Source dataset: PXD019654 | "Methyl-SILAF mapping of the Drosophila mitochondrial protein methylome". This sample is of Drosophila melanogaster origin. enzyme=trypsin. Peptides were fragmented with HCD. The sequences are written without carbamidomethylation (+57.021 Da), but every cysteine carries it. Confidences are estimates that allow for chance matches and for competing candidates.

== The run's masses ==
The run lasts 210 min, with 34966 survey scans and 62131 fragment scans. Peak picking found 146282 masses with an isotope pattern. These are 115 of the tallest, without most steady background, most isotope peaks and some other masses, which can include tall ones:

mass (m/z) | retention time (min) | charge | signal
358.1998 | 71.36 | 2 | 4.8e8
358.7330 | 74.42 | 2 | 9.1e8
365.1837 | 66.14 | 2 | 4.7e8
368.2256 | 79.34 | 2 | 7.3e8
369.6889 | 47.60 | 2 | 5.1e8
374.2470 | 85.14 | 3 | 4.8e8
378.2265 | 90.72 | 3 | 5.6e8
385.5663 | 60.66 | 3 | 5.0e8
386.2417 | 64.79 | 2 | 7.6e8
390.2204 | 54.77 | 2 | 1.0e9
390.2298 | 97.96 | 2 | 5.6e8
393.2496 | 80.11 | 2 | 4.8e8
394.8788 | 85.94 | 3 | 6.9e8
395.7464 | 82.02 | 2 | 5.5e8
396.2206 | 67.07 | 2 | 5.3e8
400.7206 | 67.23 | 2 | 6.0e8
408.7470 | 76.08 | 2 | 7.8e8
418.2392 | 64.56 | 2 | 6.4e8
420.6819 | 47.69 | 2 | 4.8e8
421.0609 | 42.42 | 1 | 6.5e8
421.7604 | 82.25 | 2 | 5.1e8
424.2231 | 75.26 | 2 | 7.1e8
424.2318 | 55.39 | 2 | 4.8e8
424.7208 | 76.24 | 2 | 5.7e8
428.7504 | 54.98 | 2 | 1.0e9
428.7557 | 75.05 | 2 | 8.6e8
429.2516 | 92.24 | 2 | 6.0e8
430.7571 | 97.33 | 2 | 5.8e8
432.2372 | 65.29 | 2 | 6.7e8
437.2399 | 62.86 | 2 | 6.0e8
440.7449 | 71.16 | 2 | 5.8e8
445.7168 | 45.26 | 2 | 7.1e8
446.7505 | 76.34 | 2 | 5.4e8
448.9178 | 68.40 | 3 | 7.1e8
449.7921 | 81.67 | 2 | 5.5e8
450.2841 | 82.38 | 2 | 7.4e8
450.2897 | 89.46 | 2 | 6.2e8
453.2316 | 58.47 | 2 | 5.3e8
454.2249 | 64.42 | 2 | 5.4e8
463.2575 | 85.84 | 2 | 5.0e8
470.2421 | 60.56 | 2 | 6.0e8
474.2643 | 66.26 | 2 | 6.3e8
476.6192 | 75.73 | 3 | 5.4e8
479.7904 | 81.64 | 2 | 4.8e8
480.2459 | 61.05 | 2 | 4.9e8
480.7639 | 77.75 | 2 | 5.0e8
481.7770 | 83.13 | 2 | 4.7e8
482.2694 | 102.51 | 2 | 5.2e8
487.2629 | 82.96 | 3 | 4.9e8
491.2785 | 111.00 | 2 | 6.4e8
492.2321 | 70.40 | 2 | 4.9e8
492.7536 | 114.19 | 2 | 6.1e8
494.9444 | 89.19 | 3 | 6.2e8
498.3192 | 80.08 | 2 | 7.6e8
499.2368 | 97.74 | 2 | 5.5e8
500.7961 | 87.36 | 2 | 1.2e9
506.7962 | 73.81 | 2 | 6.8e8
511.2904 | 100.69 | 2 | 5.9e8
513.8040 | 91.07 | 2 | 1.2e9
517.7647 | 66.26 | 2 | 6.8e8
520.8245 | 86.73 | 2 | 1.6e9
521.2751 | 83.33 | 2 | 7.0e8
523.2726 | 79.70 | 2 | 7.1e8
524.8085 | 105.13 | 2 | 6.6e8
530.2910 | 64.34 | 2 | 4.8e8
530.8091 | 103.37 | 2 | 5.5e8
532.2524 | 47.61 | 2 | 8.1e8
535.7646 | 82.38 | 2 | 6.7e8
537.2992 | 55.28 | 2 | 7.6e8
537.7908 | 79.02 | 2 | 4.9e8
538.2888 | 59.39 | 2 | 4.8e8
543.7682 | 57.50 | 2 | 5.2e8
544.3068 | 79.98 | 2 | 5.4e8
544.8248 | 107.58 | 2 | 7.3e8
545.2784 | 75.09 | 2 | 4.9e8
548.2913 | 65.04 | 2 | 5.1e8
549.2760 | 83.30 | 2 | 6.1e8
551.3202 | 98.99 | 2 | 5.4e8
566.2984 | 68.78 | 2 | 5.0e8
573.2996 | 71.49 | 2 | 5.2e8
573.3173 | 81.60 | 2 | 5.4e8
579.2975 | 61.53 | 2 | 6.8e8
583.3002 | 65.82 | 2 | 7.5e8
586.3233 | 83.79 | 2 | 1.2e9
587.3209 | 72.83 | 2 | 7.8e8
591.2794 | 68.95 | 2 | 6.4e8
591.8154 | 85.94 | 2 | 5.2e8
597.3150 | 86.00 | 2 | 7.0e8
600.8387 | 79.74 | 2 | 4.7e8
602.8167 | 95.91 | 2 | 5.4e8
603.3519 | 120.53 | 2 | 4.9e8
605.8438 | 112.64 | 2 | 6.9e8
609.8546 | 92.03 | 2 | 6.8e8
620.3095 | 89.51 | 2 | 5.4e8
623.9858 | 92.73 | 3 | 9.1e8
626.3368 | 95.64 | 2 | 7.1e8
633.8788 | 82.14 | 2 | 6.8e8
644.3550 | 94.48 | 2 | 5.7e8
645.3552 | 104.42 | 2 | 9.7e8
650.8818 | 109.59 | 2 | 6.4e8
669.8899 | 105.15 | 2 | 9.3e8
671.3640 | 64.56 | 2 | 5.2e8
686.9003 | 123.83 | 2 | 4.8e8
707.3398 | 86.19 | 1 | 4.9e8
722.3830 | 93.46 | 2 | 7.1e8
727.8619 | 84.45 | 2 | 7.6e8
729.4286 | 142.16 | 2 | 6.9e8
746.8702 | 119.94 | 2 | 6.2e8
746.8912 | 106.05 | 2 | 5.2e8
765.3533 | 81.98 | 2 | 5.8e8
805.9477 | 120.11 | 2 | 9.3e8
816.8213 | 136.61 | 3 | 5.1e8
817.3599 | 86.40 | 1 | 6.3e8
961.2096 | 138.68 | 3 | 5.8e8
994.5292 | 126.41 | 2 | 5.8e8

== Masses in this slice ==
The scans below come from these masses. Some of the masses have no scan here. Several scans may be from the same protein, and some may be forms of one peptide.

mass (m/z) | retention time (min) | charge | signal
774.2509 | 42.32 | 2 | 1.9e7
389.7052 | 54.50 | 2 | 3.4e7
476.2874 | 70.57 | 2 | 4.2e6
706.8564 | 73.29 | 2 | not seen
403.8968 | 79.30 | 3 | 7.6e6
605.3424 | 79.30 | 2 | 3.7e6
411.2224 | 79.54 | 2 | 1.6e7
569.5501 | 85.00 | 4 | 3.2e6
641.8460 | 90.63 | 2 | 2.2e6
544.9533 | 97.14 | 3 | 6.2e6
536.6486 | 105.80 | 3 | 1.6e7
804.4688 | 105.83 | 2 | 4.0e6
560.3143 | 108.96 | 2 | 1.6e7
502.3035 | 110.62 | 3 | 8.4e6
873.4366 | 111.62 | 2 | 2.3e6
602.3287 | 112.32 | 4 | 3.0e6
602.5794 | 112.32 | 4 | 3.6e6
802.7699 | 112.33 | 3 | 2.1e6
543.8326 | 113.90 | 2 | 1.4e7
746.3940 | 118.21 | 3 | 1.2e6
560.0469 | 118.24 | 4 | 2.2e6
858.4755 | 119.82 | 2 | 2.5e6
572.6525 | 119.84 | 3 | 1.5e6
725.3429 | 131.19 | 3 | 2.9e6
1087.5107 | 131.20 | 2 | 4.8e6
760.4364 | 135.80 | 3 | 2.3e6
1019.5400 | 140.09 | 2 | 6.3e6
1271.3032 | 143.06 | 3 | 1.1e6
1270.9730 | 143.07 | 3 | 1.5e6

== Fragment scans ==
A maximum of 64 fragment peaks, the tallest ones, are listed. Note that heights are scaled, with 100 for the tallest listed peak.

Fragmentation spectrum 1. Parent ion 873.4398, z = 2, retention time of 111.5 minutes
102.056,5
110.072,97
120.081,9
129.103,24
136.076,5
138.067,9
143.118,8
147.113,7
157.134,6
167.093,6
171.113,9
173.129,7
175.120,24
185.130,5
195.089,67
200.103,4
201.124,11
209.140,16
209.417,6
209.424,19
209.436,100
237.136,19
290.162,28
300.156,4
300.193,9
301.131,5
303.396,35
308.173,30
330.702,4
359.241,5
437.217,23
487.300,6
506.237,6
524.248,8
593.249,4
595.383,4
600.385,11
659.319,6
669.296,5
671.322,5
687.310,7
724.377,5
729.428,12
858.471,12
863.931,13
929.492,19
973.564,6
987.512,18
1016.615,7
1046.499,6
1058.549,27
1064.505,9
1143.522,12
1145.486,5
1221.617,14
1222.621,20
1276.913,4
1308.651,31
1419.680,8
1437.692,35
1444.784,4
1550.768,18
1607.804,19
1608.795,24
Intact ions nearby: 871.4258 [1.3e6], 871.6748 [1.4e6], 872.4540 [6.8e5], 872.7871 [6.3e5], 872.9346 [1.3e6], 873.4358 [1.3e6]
Candidate sequences:
#1 HGIESYAEEEIQAIR with an M+1 precursor (0.99)
Source protein: von Willebrand factor A domain-containing protein 8 (c12.2, Q9W347)
Identified fragments: {"102.056": "E immonium", "110.072": "H immonium", "136.076": "Y immonium", "143.118": "int. GI-CO", "157.134": "int. AI-CO", "167.093": "a2", "171.113": "int. GI", "175.120": "y1", "185.130": "int. AI", "195.089": "b2", "200.103": "int. QA", "290.162": "b3-H2O", "300.156": "int. GIE", "308.173": "b3", "359.241": "y3", "437.217": "b4", "487.300": "y4", "506.237": "b5-H2O", "524.248": "b5", "600.385": "y5", "659.319": "a6", "669.296": "b6-H2O", "687.310": "b6", "729.428": "y6", "858.471": "y7", "863.931": "prec-H2O^2", "987.512": "y8", "1058.549": "y9", "1145.486": "b10", "1221.617": "y10", "1222.621": "y10 isotope", "1308.651": "y11", "1419.680": "y12-H2O", "1437.692": "y12", "1550.768": "y13", "1607.804": "y14", "1608.795": "y14 isotope"}

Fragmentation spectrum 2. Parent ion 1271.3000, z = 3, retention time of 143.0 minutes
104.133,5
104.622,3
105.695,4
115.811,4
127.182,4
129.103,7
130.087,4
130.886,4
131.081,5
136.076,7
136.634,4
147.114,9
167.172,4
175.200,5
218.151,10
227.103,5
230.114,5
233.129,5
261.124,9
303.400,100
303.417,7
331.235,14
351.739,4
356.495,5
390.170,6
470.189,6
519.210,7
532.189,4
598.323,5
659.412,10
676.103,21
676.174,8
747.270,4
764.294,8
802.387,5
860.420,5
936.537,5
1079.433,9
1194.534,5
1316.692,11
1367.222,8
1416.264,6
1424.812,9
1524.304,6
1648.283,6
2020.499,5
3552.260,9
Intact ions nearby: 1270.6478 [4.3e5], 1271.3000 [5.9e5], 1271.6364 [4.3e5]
Candidate sequences:
#1 YPEENMSEVVGNVLDFDRYQPEALQQVTQVLAK with an M+2 precursor (0.45)
#2 YPEENMSEVVGN[+0.9840]VLDFDRYQPEALQQVTQVLAK with an M+1 precursor (0.40)
The extra dalton could be deamidation or an isotope peak.
Source protein: von Willebrand factor A domain-containing protein 8 (c12.2, Q9W347)
Identified fragments (best match): {"129.103": "y1-H2O", "130.087": "y1-NH3", "136.076": "Y immonium", "147.114": "y1", "218.151": "y2", "233.129": "a2", "261.124": "b2", "331.235": "y3", "390.170": "b3", "470.189": "int. PEEN", "519.210": "b4", "659.412": "y6", "747.270": "b6-NH3", "764.294": "b6", "1079.433": "b9", "1316.692": "y23^2", "1424.812": "y13"}

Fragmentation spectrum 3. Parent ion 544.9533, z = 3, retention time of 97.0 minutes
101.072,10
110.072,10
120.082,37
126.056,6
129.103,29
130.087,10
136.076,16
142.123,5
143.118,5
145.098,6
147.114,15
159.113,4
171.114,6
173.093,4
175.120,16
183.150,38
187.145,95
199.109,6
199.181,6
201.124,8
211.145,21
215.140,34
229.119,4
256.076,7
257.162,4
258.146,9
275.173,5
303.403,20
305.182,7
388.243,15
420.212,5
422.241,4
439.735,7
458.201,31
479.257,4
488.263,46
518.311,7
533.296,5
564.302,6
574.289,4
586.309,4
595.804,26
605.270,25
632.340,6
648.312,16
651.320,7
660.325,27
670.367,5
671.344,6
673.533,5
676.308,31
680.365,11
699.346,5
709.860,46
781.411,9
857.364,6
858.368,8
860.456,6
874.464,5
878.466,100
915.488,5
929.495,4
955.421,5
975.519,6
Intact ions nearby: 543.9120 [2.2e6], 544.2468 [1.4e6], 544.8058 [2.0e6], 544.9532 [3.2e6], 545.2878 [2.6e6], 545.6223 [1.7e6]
Candidate sequences:
#1 TLVESGEMVLADGRR (0.90)
Source protein: von Willebrand factor A domain-containing protein 8 (c12.2, Q9W347)
Identified fragments: {"175.120": "y1", "187.145": "a2", "215.140": "b2", "388.243": "y3", "595.804": "y11^2", "651.320": "y12-H2O^2", "660.325": "y12^2", "670.367": "y6-NH3", "709.860": "y13^2"}

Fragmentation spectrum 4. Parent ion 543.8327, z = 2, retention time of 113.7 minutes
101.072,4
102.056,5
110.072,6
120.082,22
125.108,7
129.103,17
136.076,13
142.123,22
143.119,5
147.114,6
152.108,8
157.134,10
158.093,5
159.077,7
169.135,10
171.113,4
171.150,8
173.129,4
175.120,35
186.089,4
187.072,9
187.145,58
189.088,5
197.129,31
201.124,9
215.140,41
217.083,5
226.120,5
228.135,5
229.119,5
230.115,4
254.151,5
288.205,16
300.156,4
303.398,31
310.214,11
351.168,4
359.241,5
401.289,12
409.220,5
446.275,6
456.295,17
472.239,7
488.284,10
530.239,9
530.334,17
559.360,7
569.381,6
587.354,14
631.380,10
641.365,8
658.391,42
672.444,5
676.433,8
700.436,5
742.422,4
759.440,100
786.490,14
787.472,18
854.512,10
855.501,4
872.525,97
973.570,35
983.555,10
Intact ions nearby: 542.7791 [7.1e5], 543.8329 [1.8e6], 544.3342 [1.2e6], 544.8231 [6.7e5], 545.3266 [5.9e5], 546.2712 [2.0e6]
Candidate sequences:
#1 LTLTQELLR (0.99)
Source protein: von Willebrand factor A domain-containing protein 8 (c12.2, Q9W347)
Identified fragments: {"101.072": "Q immonium", "102.056": "E immonium", "158.093": "y1-NH3", "175.120": "y1", "187.145": "a2", "197.129": "b2-H2O", "215.140": "b2", "230.115": "int. TQ", "288.205": "y2", "310.214": "b3-H2O", "401.289": "y3", "472.239": "int. LTQE", "530.334": "y4", "641.365": "y5-NH3", "658.391": "y5", "759.440": "y6", "854.512": "y7-H2O", "855.501": "y7-NH3", "872.525": "y7", "973.570": "y8"}

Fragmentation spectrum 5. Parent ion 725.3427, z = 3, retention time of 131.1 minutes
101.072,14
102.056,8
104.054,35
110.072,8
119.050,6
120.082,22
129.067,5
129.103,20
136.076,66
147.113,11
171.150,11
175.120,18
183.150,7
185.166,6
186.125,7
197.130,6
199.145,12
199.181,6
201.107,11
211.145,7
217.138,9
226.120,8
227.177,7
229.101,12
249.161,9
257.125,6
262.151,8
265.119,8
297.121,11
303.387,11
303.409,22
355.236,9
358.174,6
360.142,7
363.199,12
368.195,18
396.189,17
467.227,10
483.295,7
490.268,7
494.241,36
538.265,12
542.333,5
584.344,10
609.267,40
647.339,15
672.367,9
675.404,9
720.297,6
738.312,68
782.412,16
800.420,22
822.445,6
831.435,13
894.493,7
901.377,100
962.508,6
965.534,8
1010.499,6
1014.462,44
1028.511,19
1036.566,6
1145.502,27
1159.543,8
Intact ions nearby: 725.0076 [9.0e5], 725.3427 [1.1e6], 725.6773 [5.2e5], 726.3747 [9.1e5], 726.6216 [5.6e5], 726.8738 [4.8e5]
Candidate sequences:
#1 LLQQTSEPMMLYEDMTSR with an M+1 precursor (0.99)
Source protein: von Willebrand factor A domain-containing protein 8 (c12.2, Q9W347)
Identified fragments: {"101.072": "Q immonium", "102.056": "E immonium", "104.054": "M immonium", "136.076": "Y immonium", "175.120": "y1", "199.181": "a2", "201.107": "int. PM-CO", "227.177": "b2", "229.101": "int. PM", "257.125": "int. QQ", "262.151": "y2", "355.236": "b3", "358.174": "int. QQT", "360.142": "int. PMM", "363.199": "y3", "483.295": "b4", "494.241": "y4", "584.344": "b5", "609.267": "y5", "720.297": "y6-H2O", "738.312": "y6", "782.412": "b7-H2O", "800.420": "b7", "901.377": "y7", "1010.499": "b9-H2O", "1014.462": "y8", "1028.511": "b9", "1145.502": "y9", "1159.543": "b10"}

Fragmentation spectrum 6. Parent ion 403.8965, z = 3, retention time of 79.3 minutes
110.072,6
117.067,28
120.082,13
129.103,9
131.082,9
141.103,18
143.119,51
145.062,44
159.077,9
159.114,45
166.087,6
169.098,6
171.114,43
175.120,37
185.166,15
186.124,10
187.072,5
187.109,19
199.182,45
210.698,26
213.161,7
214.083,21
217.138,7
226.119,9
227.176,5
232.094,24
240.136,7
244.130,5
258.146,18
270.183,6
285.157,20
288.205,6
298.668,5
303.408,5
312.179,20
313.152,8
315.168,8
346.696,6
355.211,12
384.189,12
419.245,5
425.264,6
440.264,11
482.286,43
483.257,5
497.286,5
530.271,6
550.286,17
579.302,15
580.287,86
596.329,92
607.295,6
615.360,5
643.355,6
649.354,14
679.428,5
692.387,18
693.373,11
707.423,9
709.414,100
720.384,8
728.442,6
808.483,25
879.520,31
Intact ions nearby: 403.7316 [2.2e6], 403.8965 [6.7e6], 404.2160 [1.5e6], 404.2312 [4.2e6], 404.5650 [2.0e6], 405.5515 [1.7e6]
Candidate sequences:
#1 SGSVAVLNGLHR (0.99)
Source protein: von Willebrand factor A domain-containing protein 8 (c12.2, Q9W347)
Identified fragments: {"110.072": "H immonium", "117.067": "a2", "143.119": "int. VA-CO", "145.062": "b2", "159.114": "int. SV-CO", "169.098": "int. SV-H2O", "171.114": "int. VA", "175.120": "y1", "185.166": "int. VL-CO", "187.109": "int. SV", "213.161": "int. VL", "214.083": "b3-H2O", "226.119": "int. GSV-H2O", "232.094": "b3", "240.136": "int. SVA-H2O", "244.130": "int. GSV", "258.146": "int. SVA", "270.183": "int. VAV", "285.157": "int. LNG", "298.668": "y5^2", "312.179": "y2", "313.152": "b4-H2O", "315.168": "int. GSVA", "346.696": "y6-NH3^2", "355.211": "y6^2", "384.189": "b5-H2O", "425.264": "y3", "440.264": "y8^2", "482.286": "y4", "483.257": "b6-H2O", "579.302": "y5-NH3", "596.329": "y5", "692.387": "y6-NH3", "709.414": "y6", "808.483": "y7", "879.520": "y8"}

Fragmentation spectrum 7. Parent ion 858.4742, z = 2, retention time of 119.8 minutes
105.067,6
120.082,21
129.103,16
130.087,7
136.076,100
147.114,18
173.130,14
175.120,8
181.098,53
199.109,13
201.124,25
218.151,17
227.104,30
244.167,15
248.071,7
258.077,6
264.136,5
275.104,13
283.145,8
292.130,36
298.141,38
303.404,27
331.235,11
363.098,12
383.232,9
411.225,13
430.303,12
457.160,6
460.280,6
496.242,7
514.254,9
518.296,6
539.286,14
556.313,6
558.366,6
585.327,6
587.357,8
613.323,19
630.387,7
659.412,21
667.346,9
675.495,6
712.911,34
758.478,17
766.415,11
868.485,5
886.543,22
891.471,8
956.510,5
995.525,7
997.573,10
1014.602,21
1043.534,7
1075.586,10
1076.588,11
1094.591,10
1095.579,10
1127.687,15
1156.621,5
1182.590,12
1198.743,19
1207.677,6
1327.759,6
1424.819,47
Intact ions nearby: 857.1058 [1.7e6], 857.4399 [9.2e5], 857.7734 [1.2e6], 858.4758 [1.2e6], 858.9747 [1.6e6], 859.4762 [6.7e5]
Candidate sequences:
#1 YQPEALQQVTQVLAK (0.99)
Source protein: von Willebrand factor A domain-containing protein 8 (c12.2, Q9W347)
Identified fragments: {"129.103": "y1-H2O", "130.087": "y1-NH3", "136.076": "Y immonium", "147.114": "y1", "199.109": "int. PE-CO", "201.124": "y2-NH3", "218.151": "y2", "227.104": "int. PE", "264.136": "a2", "275.104": "b2-NH3", "292.130": "b2", "298.141": "int. PEA", "331.235": "y3", "411.225": "int. PEAL", "430.303": "y4", "539.286": "int. PEALQ", "558.366": "y5", "659.412": "y6", "667.346": "int. PEALQQ", "712.911": "y13^2", "758.478": "y7", "886.543": "y8", "997.573": "y9-NH3", "1014.602": "y9", "1127.687": "y10", "1327.759": "y12", "1424.819": "y13"}

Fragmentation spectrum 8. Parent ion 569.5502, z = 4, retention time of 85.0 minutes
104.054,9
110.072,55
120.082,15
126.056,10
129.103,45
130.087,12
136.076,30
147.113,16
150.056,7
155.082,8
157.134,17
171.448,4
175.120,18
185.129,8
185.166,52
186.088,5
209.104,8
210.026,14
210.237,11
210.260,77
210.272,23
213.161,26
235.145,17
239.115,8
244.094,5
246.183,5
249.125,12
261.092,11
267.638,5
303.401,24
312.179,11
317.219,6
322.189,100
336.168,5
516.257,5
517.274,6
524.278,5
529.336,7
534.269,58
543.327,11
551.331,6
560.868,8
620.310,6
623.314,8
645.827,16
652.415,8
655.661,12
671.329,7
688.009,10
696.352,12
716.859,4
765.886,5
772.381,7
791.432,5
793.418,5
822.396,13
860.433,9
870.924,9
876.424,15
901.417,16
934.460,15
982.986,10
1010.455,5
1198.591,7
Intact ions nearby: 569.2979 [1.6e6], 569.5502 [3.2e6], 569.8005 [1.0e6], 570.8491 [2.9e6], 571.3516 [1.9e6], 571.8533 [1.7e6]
Candidate sequences:
#1 IVPPGEGGRVPNSIETHPDFR with an M+1 precursor (0.90)
Source protein: von Willebrand factor A domain-containing protein 8 (c12.2, Q9W347)
Identified fragments: {"110.072": "H immonium", "120.082": "F immonium", "155.082": "int. PG", "175.120": "y1", "185.166": "a2", "213.161": "b2", "239.115": "int. TH", "244.094": "int. GEG", "267.638": "y4^2", "322.189": "y2", "336.168": "y5^2", "516.257": "y4-H2O", "534.269": "y4", "623.314": "y17^3", "655.661": "y18^3", "671.329": "y5", "688.009": "y19^3", "772.381": "y6", "793.418": "b16-H2O^2", "901.417": "y7", "934.460": "y17^2", "982.986": "y18^2"}

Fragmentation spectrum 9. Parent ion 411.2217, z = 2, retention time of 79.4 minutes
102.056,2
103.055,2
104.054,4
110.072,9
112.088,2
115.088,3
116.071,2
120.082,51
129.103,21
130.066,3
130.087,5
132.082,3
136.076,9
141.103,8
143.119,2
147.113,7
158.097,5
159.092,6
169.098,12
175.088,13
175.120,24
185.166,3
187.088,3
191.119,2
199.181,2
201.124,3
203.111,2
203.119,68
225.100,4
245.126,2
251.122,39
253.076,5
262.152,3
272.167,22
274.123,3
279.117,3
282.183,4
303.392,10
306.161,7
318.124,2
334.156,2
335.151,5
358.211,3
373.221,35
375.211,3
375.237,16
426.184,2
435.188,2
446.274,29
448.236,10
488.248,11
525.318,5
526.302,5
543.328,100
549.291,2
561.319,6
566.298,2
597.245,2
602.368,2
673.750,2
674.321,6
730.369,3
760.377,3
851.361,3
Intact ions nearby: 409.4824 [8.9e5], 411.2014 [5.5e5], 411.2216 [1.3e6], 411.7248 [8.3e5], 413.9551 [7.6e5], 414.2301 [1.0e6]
Candidate sequences:
#1 FMPALSR (0.98)
Source protein: von Willebrand factor A domain-containing protein 8 (c12.2, Q9W347)
Identified fragments: {"104.054": "M immonium", "112.088": "R-NH3 immonium", "120.082": "F immonium", "141.103": "int. PA-CO", "169.098": "int. PA", "175.120": "y1", "201.124": "int. LS", "245.126": "y2-NH3", "251.122": "a2", "262.152": "y2", "272.167": "y5^2", "279.117": "b2", "282.183": "int. PAL", "358.211": "y3-NH3", "375.237": "y3", "446.274": "y4", "525.318": "y5-H2O", "526.302": "y5-NH3", "543.328": "y5"}

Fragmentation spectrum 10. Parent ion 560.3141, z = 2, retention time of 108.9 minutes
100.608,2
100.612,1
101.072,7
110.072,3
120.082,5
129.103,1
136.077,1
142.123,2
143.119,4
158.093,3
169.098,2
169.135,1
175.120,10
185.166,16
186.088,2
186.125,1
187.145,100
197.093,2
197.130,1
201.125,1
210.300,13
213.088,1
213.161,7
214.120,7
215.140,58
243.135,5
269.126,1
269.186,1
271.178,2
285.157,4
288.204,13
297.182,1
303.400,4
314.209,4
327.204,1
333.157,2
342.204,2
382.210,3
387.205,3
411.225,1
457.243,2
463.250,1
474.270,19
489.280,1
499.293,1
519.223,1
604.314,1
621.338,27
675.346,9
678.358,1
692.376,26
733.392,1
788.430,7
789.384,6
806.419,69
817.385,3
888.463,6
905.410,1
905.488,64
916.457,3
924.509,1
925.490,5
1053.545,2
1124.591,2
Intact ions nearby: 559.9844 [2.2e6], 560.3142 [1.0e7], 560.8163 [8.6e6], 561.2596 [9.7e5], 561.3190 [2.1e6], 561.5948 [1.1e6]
Candidate sequences:
#1 TLVNAFGELR (0.99)
Source protein: von Willebrand factor A domain-containing protein 8 (c12.2, Q9W347)
Identified fragments: {"120.082": "F immonium", "158.093": "y1-NH3", "175.120": "y1", "185.166": "int. LV-CO", "186.088": "int. NA", "186.125": "int. VN-CO", "187.145": "a2", "197.130": "b2-H2O", "213.161": "int. LV", "214.120": "int. VN", "215.140": "b2", "243.135": "int. EL", "271.178": "y2-NH3", "285.157": "int. VNA", "288.204": "y2", "314.209": "b3", "327.204": "int. LVN", "333.157": "int. NAF", "411.225": "b4-NH3", "457.243": "y4-NH3", "474.270": "y4", "499.293": "b5", "604.314": "y5-NH3", "621.338": "y5", "675.346": "y6-NH3", "692.376": "y6", "806.419": "y7", "888.463": "y8-NH3", "905.488": "y8"}

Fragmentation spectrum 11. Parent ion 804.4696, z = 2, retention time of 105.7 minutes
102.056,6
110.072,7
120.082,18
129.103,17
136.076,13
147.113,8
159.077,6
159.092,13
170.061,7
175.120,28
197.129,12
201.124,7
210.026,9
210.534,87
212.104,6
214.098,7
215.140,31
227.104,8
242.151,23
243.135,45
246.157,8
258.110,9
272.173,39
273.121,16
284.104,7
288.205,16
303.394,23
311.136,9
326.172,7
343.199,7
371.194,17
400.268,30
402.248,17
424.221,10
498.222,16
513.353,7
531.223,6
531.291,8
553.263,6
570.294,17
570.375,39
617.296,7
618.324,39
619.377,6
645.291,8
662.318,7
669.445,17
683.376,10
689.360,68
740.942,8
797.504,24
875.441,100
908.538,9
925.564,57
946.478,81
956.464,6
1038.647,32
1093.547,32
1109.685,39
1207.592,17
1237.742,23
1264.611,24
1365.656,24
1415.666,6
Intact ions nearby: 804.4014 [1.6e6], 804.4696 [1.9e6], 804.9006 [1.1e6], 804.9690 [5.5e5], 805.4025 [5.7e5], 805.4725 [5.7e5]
Candidate sequences:
#1 GALEQAIQQVGIKPR (0.99)
Source protein: von Willebrand factor A domain-containing protein 8 (c12.2, Q9W347)
Identified fragments: {"102.056": "E immonium", "175.120": "y1", "242.151": "b3", "272.173": "y2", "343.199": "a4", "371.194": "b4", "400.268": "y3", "513.353": "y4", "553.263": "b6-NH3", "570.294": "b6", "570.375": "y5", "619.377": "y11^2", "669.445": "y6", "683.376": "b7", "797.504": "y7", "908.538": "y8-NH3", "925.564": "y8", "1038.647": "y9", "1109.685": "y10", "1237.742": "y11"}
Probable co-eluting peptide: LETGNFAWASEGVAR [z=2] - b2 243.135, y2 246.157, y4 402.248, y5 531.291, y6 618.324, b6 662.318, y7 689.360, y8 875.441, y9 946.478, y10 1093.547, y11 1207.592, y12 1264.611, y13 1365.656

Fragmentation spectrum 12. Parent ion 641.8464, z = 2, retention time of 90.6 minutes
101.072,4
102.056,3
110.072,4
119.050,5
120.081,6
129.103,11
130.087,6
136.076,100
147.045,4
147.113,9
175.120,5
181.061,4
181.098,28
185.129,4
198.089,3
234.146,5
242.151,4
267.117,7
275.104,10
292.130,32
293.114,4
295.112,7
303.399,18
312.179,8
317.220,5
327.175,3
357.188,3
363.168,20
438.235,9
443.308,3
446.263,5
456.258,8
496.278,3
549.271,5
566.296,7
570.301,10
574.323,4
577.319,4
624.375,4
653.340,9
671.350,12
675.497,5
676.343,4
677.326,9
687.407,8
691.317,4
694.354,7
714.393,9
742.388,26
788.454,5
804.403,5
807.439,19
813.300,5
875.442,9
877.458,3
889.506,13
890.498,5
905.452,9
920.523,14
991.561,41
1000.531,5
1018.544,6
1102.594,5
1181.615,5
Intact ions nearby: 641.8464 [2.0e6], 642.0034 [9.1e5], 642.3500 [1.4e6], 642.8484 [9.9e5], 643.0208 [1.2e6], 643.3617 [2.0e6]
Candidate sequences:
#1 YQALLQQGFSK (0.99)
Source protein: von Willebrand factor A domain-containing protein 8 (c12.2, Q9W347)
Identified fragments: {"101.072": "Q immonium", "120.081": "F immonium", "129.103": "y1-H2O", "130.087": "y1-NH3", "136.076": "Y immonium", "147.113": "y1", "185.129": "int. AL", "234.146": "y2", "242.151": "int. LQ", "275.104": "b2-NH3", "292.130": "b2", "363.168": "b3", "438.235": "y4", "549.271": "y5-NH3", "566.296": "y5", "676.343": "y6-H2O", "677.326": "y6-NH3", "694.354": "y6", "807.439": "y7", "920.523": "y8", "991.561": "y9", "1102.594": "y10-NH3"}

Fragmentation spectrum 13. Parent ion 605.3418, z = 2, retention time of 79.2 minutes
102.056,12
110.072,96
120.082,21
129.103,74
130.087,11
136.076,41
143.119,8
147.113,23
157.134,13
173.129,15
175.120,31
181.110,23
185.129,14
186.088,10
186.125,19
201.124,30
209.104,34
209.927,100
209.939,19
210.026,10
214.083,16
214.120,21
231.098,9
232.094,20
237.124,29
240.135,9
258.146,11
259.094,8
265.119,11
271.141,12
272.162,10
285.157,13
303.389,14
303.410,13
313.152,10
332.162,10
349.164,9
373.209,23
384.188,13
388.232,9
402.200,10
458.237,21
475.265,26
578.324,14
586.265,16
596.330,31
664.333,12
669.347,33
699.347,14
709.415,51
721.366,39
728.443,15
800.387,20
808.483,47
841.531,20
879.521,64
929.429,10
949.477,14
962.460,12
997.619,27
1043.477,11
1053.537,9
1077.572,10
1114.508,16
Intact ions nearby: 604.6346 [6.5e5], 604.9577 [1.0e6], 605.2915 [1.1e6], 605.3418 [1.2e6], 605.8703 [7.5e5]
Same neutral mass as scan 6, in a different charge state and at about the same time. Recurring here: that scan's b3, y1, y5, y6, y7 and y8.
Candidate sequences:
#1 SGSVAVLNGLHR (0.99)
Source protein: von Willebrand factor A domain-containing protein 8 (c12.2, Q9W347)
Identified fragments: {"110.072": "H immonium", "175.120": "y1", "214.083": "b3-H2O", "232.094": "b3", "240.135": "int. SVA-H2O", "258.146": "int. SVA", "285.157": "int. LNG", "313.152": "b4-H2O", "384.188": "b5-H2O", "402.200": "b5", "596.330": "y5", "709.415": "y6", "808.483": "y7", "879.521": "y8"}
Probable co-eluting peptide: HATEFLANEMGHSVNR [z=3] - b2 209.104, y3 388.232, y4 475.265, b5 586.265, y6 669.347, b6 699.347, y7 800.387, y8 929.429, y9 1043.477, y10 1114.508

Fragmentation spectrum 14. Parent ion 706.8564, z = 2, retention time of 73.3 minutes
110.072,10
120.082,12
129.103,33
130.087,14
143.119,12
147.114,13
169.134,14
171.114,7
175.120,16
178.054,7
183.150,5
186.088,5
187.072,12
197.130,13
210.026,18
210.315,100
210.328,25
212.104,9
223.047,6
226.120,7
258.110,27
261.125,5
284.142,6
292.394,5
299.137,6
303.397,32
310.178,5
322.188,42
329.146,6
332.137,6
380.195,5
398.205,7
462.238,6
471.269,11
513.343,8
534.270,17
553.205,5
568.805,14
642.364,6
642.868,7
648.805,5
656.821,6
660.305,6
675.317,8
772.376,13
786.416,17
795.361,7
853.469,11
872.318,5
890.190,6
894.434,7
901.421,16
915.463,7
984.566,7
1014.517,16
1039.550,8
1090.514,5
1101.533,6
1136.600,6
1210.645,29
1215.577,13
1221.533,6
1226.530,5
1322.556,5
Candidate sequences:
#1 VPNSIETHPDFR with an M+1 precursor (0.99)
Source protein: von Willebrand factor A domain-containing protein 8 (c12.2, Q9W347)
Identified fragments: {"110.072": "H immonium", "120.082": "F immonium", "169.134": "a2", "175.120": "y1", "197.130": "b2", "299.137": "int. PNS", "322.188": "y2", "380.195": "b4-H2O", "398.205": "b4", "534.270": "y4", "656.821": "y11^2", "772.376": "y6", "901.421": "y7", "1090.514": "b10", "1101.533": "y9", "1215.577": "y10"}

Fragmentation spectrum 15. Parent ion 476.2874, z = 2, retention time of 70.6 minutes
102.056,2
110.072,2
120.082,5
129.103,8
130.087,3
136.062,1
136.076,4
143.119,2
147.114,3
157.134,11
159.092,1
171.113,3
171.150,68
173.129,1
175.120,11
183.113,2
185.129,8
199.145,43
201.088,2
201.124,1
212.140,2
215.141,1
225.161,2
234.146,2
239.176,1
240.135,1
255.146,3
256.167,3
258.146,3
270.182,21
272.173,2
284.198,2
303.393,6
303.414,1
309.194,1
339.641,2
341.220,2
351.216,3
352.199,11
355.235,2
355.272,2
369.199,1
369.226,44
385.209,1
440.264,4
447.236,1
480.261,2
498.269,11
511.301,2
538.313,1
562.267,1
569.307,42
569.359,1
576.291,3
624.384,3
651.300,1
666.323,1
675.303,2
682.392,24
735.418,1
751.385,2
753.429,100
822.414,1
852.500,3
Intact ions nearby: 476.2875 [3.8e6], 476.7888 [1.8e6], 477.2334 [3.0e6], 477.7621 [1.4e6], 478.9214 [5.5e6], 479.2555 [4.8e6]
Candidate sequences:
#1 VVALAEPPR (0.99)
Source protein: von Willebrand factor A domain-containing protein 8 (c12.2, Q9W347)
Identified fragments: {"102.056": "E immonium", "143.119": "int. VA-CO", "157.134": "int. AL-CO", "171.113": "int. VA", "171.150": "a2", "175.120": "y1", "185.129": "int. AL", "199.145": "b2", "201.088": "int. AE", "255.146": "y2-NH3", "256.167": "int. ALA", "270.182": "b3", "272.173": "y2", "284.198": "int. VAL", "351.216": "y3-H2O", "352.199": "y3-NH3", "355.235": "int. VALA", "369.226": "y3", "385.209": "int. ALAE", "480.261": "y4-H2O", "498.269": "y4", "569.307": "y5", "682.392": "y6", "735.418": "y7-H2O", "753.429": "y7", "852.500": "y8"}

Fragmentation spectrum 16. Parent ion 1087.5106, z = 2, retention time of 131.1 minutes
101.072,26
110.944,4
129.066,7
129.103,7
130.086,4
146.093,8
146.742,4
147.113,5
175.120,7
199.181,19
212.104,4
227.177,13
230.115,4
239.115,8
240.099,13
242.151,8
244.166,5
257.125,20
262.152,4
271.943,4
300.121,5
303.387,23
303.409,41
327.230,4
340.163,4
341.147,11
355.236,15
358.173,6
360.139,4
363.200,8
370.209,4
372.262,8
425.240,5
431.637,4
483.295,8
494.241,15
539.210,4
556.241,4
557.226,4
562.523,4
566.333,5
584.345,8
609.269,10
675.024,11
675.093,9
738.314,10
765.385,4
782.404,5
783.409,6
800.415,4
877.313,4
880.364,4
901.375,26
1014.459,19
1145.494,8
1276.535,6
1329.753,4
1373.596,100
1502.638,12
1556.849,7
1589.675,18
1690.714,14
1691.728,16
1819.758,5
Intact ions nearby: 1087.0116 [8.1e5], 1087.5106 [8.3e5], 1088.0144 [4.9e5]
Candidate sequences:
#1 LLQQTSEPMMLYEDMTSR with an M+1 precursor (0.99)
Source protein: von Willebrand factor A domain-containing protein 8 (c12.2, Q9W347)
Identified fragments: {"101.072": "Q immonium", "175.120": "y1", "199.181": "a2", "212.104": "int. QT-H2O", "227.177": "b2", "230.115": "int. QT", "242.151": "int. LQ", "257.125": "int. QQ", "262.152": "y2", "340.163": "int. QQT-H2O", "355.236": "b3", "358.173": "int. QQT", "363.200": "y3", "370.209": "int. LQQ", "483.295": "b4", "494.241": "y4", "566.333": "b5-H2O", "584.345": "b5", "609.269": "y5", "738.314": "y6", "782.404": "b7-H2O", "783.409": "b7-H2O isotope", "800.415": "b7", "901.375": "y7", "1014.459": "y8", "1145.494": "y9", "1276.535": "y10", "1373.596": "y11", "1502.638": "y12", "1589.675": "y13", "1690.714": "y14", "1691.728": "y14 isotope"}

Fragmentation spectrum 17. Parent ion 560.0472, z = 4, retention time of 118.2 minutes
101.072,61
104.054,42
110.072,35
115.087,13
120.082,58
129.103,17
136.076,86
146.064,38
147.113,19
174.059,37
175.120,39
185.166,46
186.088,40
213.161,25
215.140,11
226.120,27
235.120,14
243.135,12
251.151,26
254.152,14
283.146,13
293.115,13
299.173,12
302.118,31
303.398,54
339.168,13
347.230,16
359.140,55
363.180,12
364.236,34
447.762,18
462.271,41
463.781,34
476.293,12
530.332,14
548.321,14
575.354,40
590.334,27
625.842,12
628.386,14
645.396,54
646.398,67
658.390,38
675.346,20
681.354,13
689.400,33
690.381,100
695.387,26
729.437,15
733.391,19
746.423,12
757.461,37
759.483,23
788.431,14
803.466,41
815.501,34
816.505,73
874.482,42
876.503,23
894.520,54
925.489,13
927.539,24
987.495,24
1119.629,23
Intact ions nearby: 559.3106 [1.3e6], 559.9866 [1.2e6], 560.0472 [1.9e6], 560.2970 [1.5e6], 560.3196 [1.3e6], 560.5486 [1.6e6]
Candidate sequences:
#1 VPHTLFYEMPQHVQLLER (0.99)
Source protein: von Willebrand factor A domain-containing protein 8 (c12.2, Q9W347)
Identified fragments: {"101.072": "Q immonium", "104.054": "M immonium", "110.072": "H immonium", "120.082": "F immonium", "136.076": "Y immonium", "175.120": "y1", "363.180": "int. PQH", "447.762": "y7^2", "530.332": "y4", "548.321": "b5", "625.842": "y10^2", "658.390": "y5", "681.354": "y11-H2O^2", "695.387": "b6", "757.461": "y6", "876.503": "y7-H2O", "894.520": "y7", "987.495": "b8", "1119.629": "y9"}

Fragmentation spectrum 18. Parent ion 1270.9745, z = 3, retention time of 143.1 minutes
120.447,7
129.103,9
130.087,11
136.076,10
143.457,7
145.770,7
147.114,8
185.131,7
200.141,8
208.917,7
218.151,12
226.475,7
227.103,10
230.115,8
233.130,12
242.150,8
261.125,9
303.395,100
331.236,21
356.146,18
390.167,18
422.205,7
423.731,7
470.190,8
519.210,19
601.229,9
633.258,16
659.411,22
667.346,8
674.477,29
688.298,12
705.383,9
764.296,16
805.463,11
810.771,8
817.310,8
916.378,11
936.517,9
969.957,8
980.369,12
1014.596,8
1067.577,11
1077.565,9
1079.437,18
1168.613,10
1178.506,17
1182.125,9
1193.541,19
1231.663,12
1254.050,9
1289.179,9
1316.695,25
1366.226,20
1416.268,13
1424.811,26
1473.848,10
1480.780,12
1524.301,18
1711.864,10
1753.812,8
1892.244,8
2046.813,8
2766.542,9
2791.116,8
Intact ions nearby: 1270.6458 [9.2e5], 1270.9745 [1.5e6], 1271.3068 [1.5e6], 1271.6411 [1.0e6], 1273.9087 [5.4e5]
Candidate sequences:
#1 YPEENMSEVVGNVLDFDRYQPEALQQVTQVLAK with an M+1 precursor (0.95)
Source protein: von Willebrand factor A domain-containing protein 8 (c12.2, Q9W347)
Identified fragments: {"129.103": "y1-H2O", "130.087": "y1-NH3", "136.076": "Y immonium", "147.114": "y1", "185.131": "int. AL", "200.141": "y2-H2O", "218.151": "y2", "227.103": "int. PE", "230.115": "int. TQ", "233.130": "a2", "242.150": "int. LQ", "261.125": "b2", "331.236": "y3", "356.146": "int. PEE", "390.167": "b3", "470.190": "int. PEEN", "519.210": "b4", "601.229": "int. PEENM", "633.258": "b5", "659.411": "y6", "667.346": "int. PEALQQ", "764.296": "b6", "936.517": "y16^2", "980.369": "b8", "1014.596": "y9", "1067.577": "y18^2", "1079.437": "b9", "1178.506": "b10", "1193.541": "b20^2", "1316.695": "y23^2", "1366.226": "y24^2", "1424.811": "y13"}

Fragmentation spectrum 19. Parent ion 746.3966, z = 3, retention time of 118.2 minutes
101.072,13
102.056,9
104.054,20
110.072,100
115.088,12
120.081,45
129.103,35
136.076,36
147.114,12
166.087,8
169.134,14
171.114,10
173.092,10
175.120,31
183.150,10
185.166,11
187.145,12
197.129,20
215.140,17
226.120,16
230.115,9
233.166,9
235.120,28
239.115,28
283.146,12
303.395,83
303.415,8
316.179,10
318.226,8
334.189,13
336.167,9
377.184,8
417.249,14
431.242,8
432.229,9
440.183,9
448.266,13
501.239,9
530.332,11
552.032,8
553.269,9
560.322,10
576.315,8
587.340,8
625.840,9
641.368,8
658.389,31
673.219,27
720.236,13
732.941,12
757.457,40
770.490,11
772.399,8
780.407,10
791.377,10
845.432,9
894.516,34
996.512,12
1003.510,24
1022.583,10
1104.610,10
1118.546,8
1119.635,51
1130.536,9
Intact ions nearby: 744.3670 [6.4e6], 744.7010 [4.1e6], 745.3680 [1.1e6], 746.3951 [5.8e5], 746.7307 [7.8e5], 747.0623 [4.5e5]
Same neutral mass as scan 17, at another charge and at about the same time. The peaks in common include that scan's y1, y4, y5, y6, y7, y9 and y10^2.
Candidate sequences:
#1 VPHTLFYEMPQHVQLLER (0.99)
Source protein: von Willebrand factor A domain-containing protein 8 (c12.2, Q9W347)
Identified fragments: {"101.072": "Q immonium", "102.056": "E immonium", "104.054": "M immonium", "110.072": "H immonium", "120.081": "F immonium", "136.076": "Y immonium", "169.134": "a2", "175.120": "y1", "187.145": "int. TL-CO", "197.129": "b2", "215.140": "int. TL", "226.120": "int. PQ", "235.120": "int. PH", "239.115": "int. HT", "316.179": "b3-H2O", "334.189": "b3", "336.167": "int. PHT", "417.249": "y3", "440.183": "int. FYE", "530.332": "y4", "553.269": "int. LFYE", "560.322": "y9^2", "625.840": "y10^2", "641.368": "y5-NH3", "658.389": "y5", "757.457": "y6", "845.432": "y13^2", "894.516": "y7", "1022.583": "y8", "1118.546": "b9", "1119.635": "y9"}

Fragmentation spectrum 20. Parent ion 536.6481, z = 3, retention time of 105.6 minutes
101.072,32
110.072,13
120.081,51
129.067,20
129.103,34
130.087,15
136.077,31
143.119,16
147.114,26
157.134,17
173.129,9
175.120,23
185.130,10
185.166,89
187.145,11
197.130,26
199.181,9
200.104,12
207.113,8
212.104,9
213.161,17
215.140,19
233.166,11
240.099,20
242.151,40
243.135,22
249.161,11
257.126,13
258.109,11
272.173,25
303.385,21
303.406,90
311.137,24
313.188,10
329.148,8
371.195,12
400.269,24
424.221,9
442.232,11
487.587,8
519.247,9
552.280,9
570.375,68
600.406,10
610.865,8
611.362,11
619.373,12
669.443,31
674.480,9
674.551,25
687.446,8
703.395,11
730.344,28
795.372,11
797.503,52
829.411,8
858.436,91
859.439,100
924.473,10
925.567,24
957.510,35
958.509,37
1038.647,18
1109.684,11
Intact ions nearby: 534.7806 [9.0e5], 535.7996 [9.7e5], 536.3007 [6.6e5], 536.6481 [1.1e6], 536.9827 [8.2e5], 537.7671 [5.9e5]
The same neutral mass as scan 11, in a different charge state and at about the same time. Recurring here: scan 11's y3, y5, y6, y7, y8, y9, y10 and y11^2.
Candidate sequences:
#1 GALEQAIQQVGIKPR (0.99)
Source protein: von Willebrand factor A domain-containing protein 8 (c12.2, Q9W347)
Identified fragments: {"101.072": "a2", "129.067": "b2", "175.120": "y1", "242.151": "b3", "272.173": "y2", "311.137": "int. EQA-H2O", "313.188": "int. QAI", "329.148": "int. EQA", "371.195": "b4", "400.269": "y3", "442.232": "int. ALEQ", "552.280": "b6-H2O", "570.375": "y5", "610.865": "y11-NH3^2", "611.362": "y11-NH3^2 isotope", "619.373": "y11^2", "669.443": "y6", "797.503": "y7", "925.567": "y8", "1038.647": "y9", "1109.684": "y10"}

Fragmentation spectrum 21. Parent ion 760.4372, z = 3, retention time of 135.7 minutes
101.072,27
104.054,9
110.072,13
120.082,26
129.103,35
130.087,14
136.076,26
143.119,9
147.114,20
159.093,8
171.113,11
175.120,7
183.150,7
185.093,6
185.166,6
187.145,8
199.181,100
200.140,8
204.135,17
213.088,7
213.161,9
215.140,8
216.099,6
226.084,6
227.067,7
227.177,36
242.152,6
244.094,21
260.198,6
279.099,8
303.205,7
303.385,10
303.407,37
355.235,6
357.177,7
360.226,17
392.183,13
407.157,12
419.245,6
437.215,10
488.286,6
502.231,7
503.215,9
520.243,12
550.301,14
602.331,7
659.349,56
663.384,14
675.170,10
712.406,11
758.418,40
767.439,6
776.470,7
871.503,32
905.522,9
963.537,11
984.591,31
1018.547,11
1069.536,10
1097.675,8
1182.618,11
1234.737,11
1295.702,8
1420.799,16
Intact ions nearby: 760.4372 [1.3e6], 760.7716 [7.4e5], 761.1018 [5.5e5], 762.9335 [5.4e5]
Candidate sequences:
#1 LLQDYLIGEHLLLVGNQGVGK (0.99)
Source protein: von Willebrand factor A domain-containing protein 8 (c12.2, Q9W347)
Identified fragments: {"101.072": "Q immonium", "110.072": "H immonium", "129.103": "y1-H2O", "130.087": "y1-NH3", "136.076": "Y immonium", "143.119": "int. IG-CO", "147.114": "y1", "171.113": "int. IG", "185.166": "int. LV-CO", "199.181": "a2", "204.135": "y2", "213.161": "int. LV", "216.099": "int. QD-CO", "227.177": "b2", "242.152": "int. LQ", "244.094": "int. QD", "279.099": "int. DY", "303.205": "y3", "355.235": "b3", "357.177": "int. LQD", "360.226": "y4", "392.183": "int. DYL", "407.157": "int. QDY", "437.215": "int. IGEH", "488.286": "y5", "520.243": "int. LQDY", "602.331": "y6", "659.349": "y7", "758.418": "y8", "767.439": "y15^2", "871.503": "y9", "905.522": "y17^2", "984.591": "y10", "1018.547": "y19-NH3^2", "1097.675": "y11", "1182.618": "b10", "1234.737": "y12", "1295.702": "b11", "1420.799": "y14"}

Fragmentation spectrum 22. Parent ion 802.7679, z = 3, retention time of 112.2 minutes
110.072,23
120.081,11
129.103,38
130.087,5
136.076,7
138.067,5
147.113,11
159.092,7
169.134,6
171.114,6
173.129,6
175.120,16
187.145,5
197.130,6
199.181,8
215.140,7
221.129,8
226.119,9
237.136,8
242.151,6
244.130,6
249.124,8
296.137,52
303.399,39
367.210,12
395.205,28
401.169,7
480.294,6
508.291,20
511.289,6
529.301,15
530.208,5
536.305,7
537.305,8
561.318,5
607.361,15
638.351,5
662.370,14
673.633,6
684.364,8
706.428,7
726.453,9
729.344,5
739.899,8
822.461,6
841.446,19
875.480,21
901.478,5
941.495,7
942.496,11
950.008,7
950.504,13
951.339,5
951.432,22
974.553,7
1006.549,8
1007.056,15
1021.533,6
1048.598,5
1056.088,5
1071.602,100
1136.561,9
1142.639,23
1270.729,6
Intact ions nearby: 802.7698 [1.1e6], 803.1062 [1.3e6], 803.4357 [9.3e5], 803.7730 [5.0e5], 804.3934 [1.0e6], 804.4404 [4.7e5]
Candidate sequences:
#1 TGHVLVVDEADKAPVNVTCILR (0.99)
Source protein: von Willebrand factor A domain-containing protein 8 (c12.2, Q9W347)
Identified fragments: {"110.072": "H immonium", "169.134": "int. PV-CO", "175.120": "y1", "197.130": "int. PV", "237.136": "int. HV", "244.130": "int. DK", "296.137": "b3", "367.210": "a4", "395.205": "b4", "480.294": "a5", "508.291": "b5", "511.289": "int. PVNVT", "536.305": "y9^2", "561.318": "y4", "607.361": "b6", "662.370": "y5", "706.428": "b7", "875.480": "y7", "941.495": "y17-NH3^2", "950.008": "y17^2", "950.504": "b9", "974.553": "y8", "1006.549": "y18^2", "1007.056": "y18^2 isotope", "1021.533": "b10", "1056.088": "y19^2", "1071.602": "y9", "1136.561": "b11", "1142.639": "y10", "1270.729": "y11"}

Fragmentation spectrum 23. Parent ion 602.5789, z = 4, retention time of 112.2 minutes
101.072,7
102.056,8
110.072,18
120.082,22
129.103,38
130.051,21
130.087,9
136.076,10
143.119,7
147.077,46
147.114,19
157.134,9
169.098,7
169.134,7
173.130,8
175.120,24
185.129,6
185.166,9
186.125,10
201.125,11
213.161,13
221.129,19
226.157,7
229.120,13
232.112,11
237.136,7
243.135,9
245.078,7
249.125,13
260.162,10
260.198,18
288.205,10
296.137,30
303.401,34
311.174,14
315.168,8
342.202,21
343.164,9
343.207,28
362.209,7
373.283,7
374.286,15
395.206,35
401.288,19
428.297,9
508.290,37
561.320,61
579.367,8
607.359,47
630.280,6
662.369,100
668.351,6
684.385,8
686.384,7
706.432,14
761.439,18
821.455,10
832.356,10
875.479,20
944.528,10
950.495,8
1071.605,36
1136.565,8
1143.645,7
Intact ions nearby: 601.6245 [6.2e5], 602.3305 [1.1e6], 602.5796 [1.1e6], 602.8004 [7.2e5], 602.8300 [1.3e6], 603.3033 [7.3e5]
Candidate sequences:
#1 TGHVLVVDEADKAPVNVTCILR with an M+1 precursor (0.99)
Source protein: von Willebrand factor A domain-containing protein 8 (c12.2, Q9W347)
Identified fragments: {"102.056": "E immonium", "110.072": "H immonium", "169.098": "int. AP", "173.130": "int. VT-CO", "175.120": "y1", "185.166": "int. VL-CO", "201.125": "int. VT", "213.161": "int. VL", "237.136": "int. HV", "245.078": "int. DE", "288.205": "y2", "296.137": "b3", "311.174": "int. PVN", "315.168": "int. ADK", "395.206": "b4", "401.288": "y3", "508.290": "b5", "561.320": "y4", "579.367": "a6", "607.359": "b6", "662.369": "y5", "668.351": "b13^2", "684.385": "y12-H2O^2", "706.432": "b7", "761.439": "y6", "821.455": "b8", "875.479": "y7", "950.495": "b9", "1071.605": "y9", "1136.565": "b11"}

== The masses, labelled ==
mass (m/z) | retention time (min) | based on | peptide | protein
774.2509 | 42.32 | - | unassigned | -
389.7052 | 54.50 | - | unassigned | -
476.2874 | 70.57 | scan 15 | VVALAEPPR | c12.2
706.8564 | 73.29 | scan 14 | VPNSIETHPDFR with an M+1 precursor | c12.2
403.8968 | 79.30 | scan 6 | SGSVAVLNGLHR | c12.2
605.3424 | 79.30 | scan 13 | SGSVAVLNGLHR | c12.2
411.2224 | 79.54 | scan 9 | FMPALSR | c12.2
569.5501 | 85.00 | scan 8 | IVPPGEGGRVPNSIETHPDFR with an M+1 precursor | c12.2
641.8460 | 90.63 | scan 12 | YQALLQQGFSK | c12.2
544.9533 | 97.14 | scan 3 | TLVESGEMVLADGRR | c12.2
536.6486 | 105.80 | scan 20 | GALEQAIQQVGIKPR | c12.2
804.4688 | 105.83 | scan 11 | GALEQAIQQVGIKPR | c12.2
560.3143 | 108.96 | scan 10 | TLVNAFGELR | c12.2
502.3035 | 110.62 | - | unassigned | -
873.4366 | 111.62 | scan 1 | HGIESYAEEEIQAIR with an M+1 precursor | c12.2
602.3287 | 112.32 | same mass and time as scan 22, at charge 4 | TGHVLVVDEADKAPVNVTCILR | c12.2
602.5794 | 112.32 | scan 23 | TGHVLVVDEADKAPVNVTCILR with an M+1 precursor | c12.2
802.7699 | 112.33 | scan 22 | TGHVLVVDEADKAPVNVTCILR | c12.2
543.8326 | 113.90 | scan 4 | LTLTQELLR | c12.2
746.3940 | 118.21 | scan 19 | VPHTLFYEMPQHVQLLER | c12.2
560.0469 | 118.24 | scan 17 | VPHTLFYEMPQHVQLLER | c12.2
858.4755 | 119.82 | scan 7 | YQPEALQQVTQVLAK | c12.2
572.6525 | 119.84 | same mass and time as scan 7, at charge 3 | YQPEALQQVTQVLAK | c12.2
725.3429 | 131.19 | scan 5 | LLQQTSEPMMLYEDMTSR with an M+1 precursor | c12.2
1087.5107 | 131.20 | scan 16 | LLQQTSEPMMLYEDMTSR with an M+1 precursor | c12.2
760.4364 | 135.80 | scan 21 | LLQDYLIGEHLLLVGNQGVGK | c12.2
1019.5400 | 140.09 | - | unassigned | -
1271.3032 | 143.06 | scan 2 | YPEENMSEVVGNVLDFDRYQPEALQQVTQVLAK with an M+2 precursor (uncertain) | c12.2
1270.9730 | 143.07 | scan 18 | YPEENMSEVVGNVLDFDRYQPEALQQVTQVLAK with an M+1 precursor | c12.2

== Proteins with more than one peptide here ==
- Scans 1, 2, 3, 4, 5, 6, 7, 8, 9, 10, 11, 12, 13, 14, 15, 16, 17, 18, 19, 20, 21, 22 and 23: 17 peptides of von Willebrand factor A domain-containing protein 8 (c12.2, Q9W347). These scans cover residues 430-456, 483-494, 526-536, 553-561, 667-688, 726-764, 817-874, 930-939 and 966-1013 of its 1386 residues.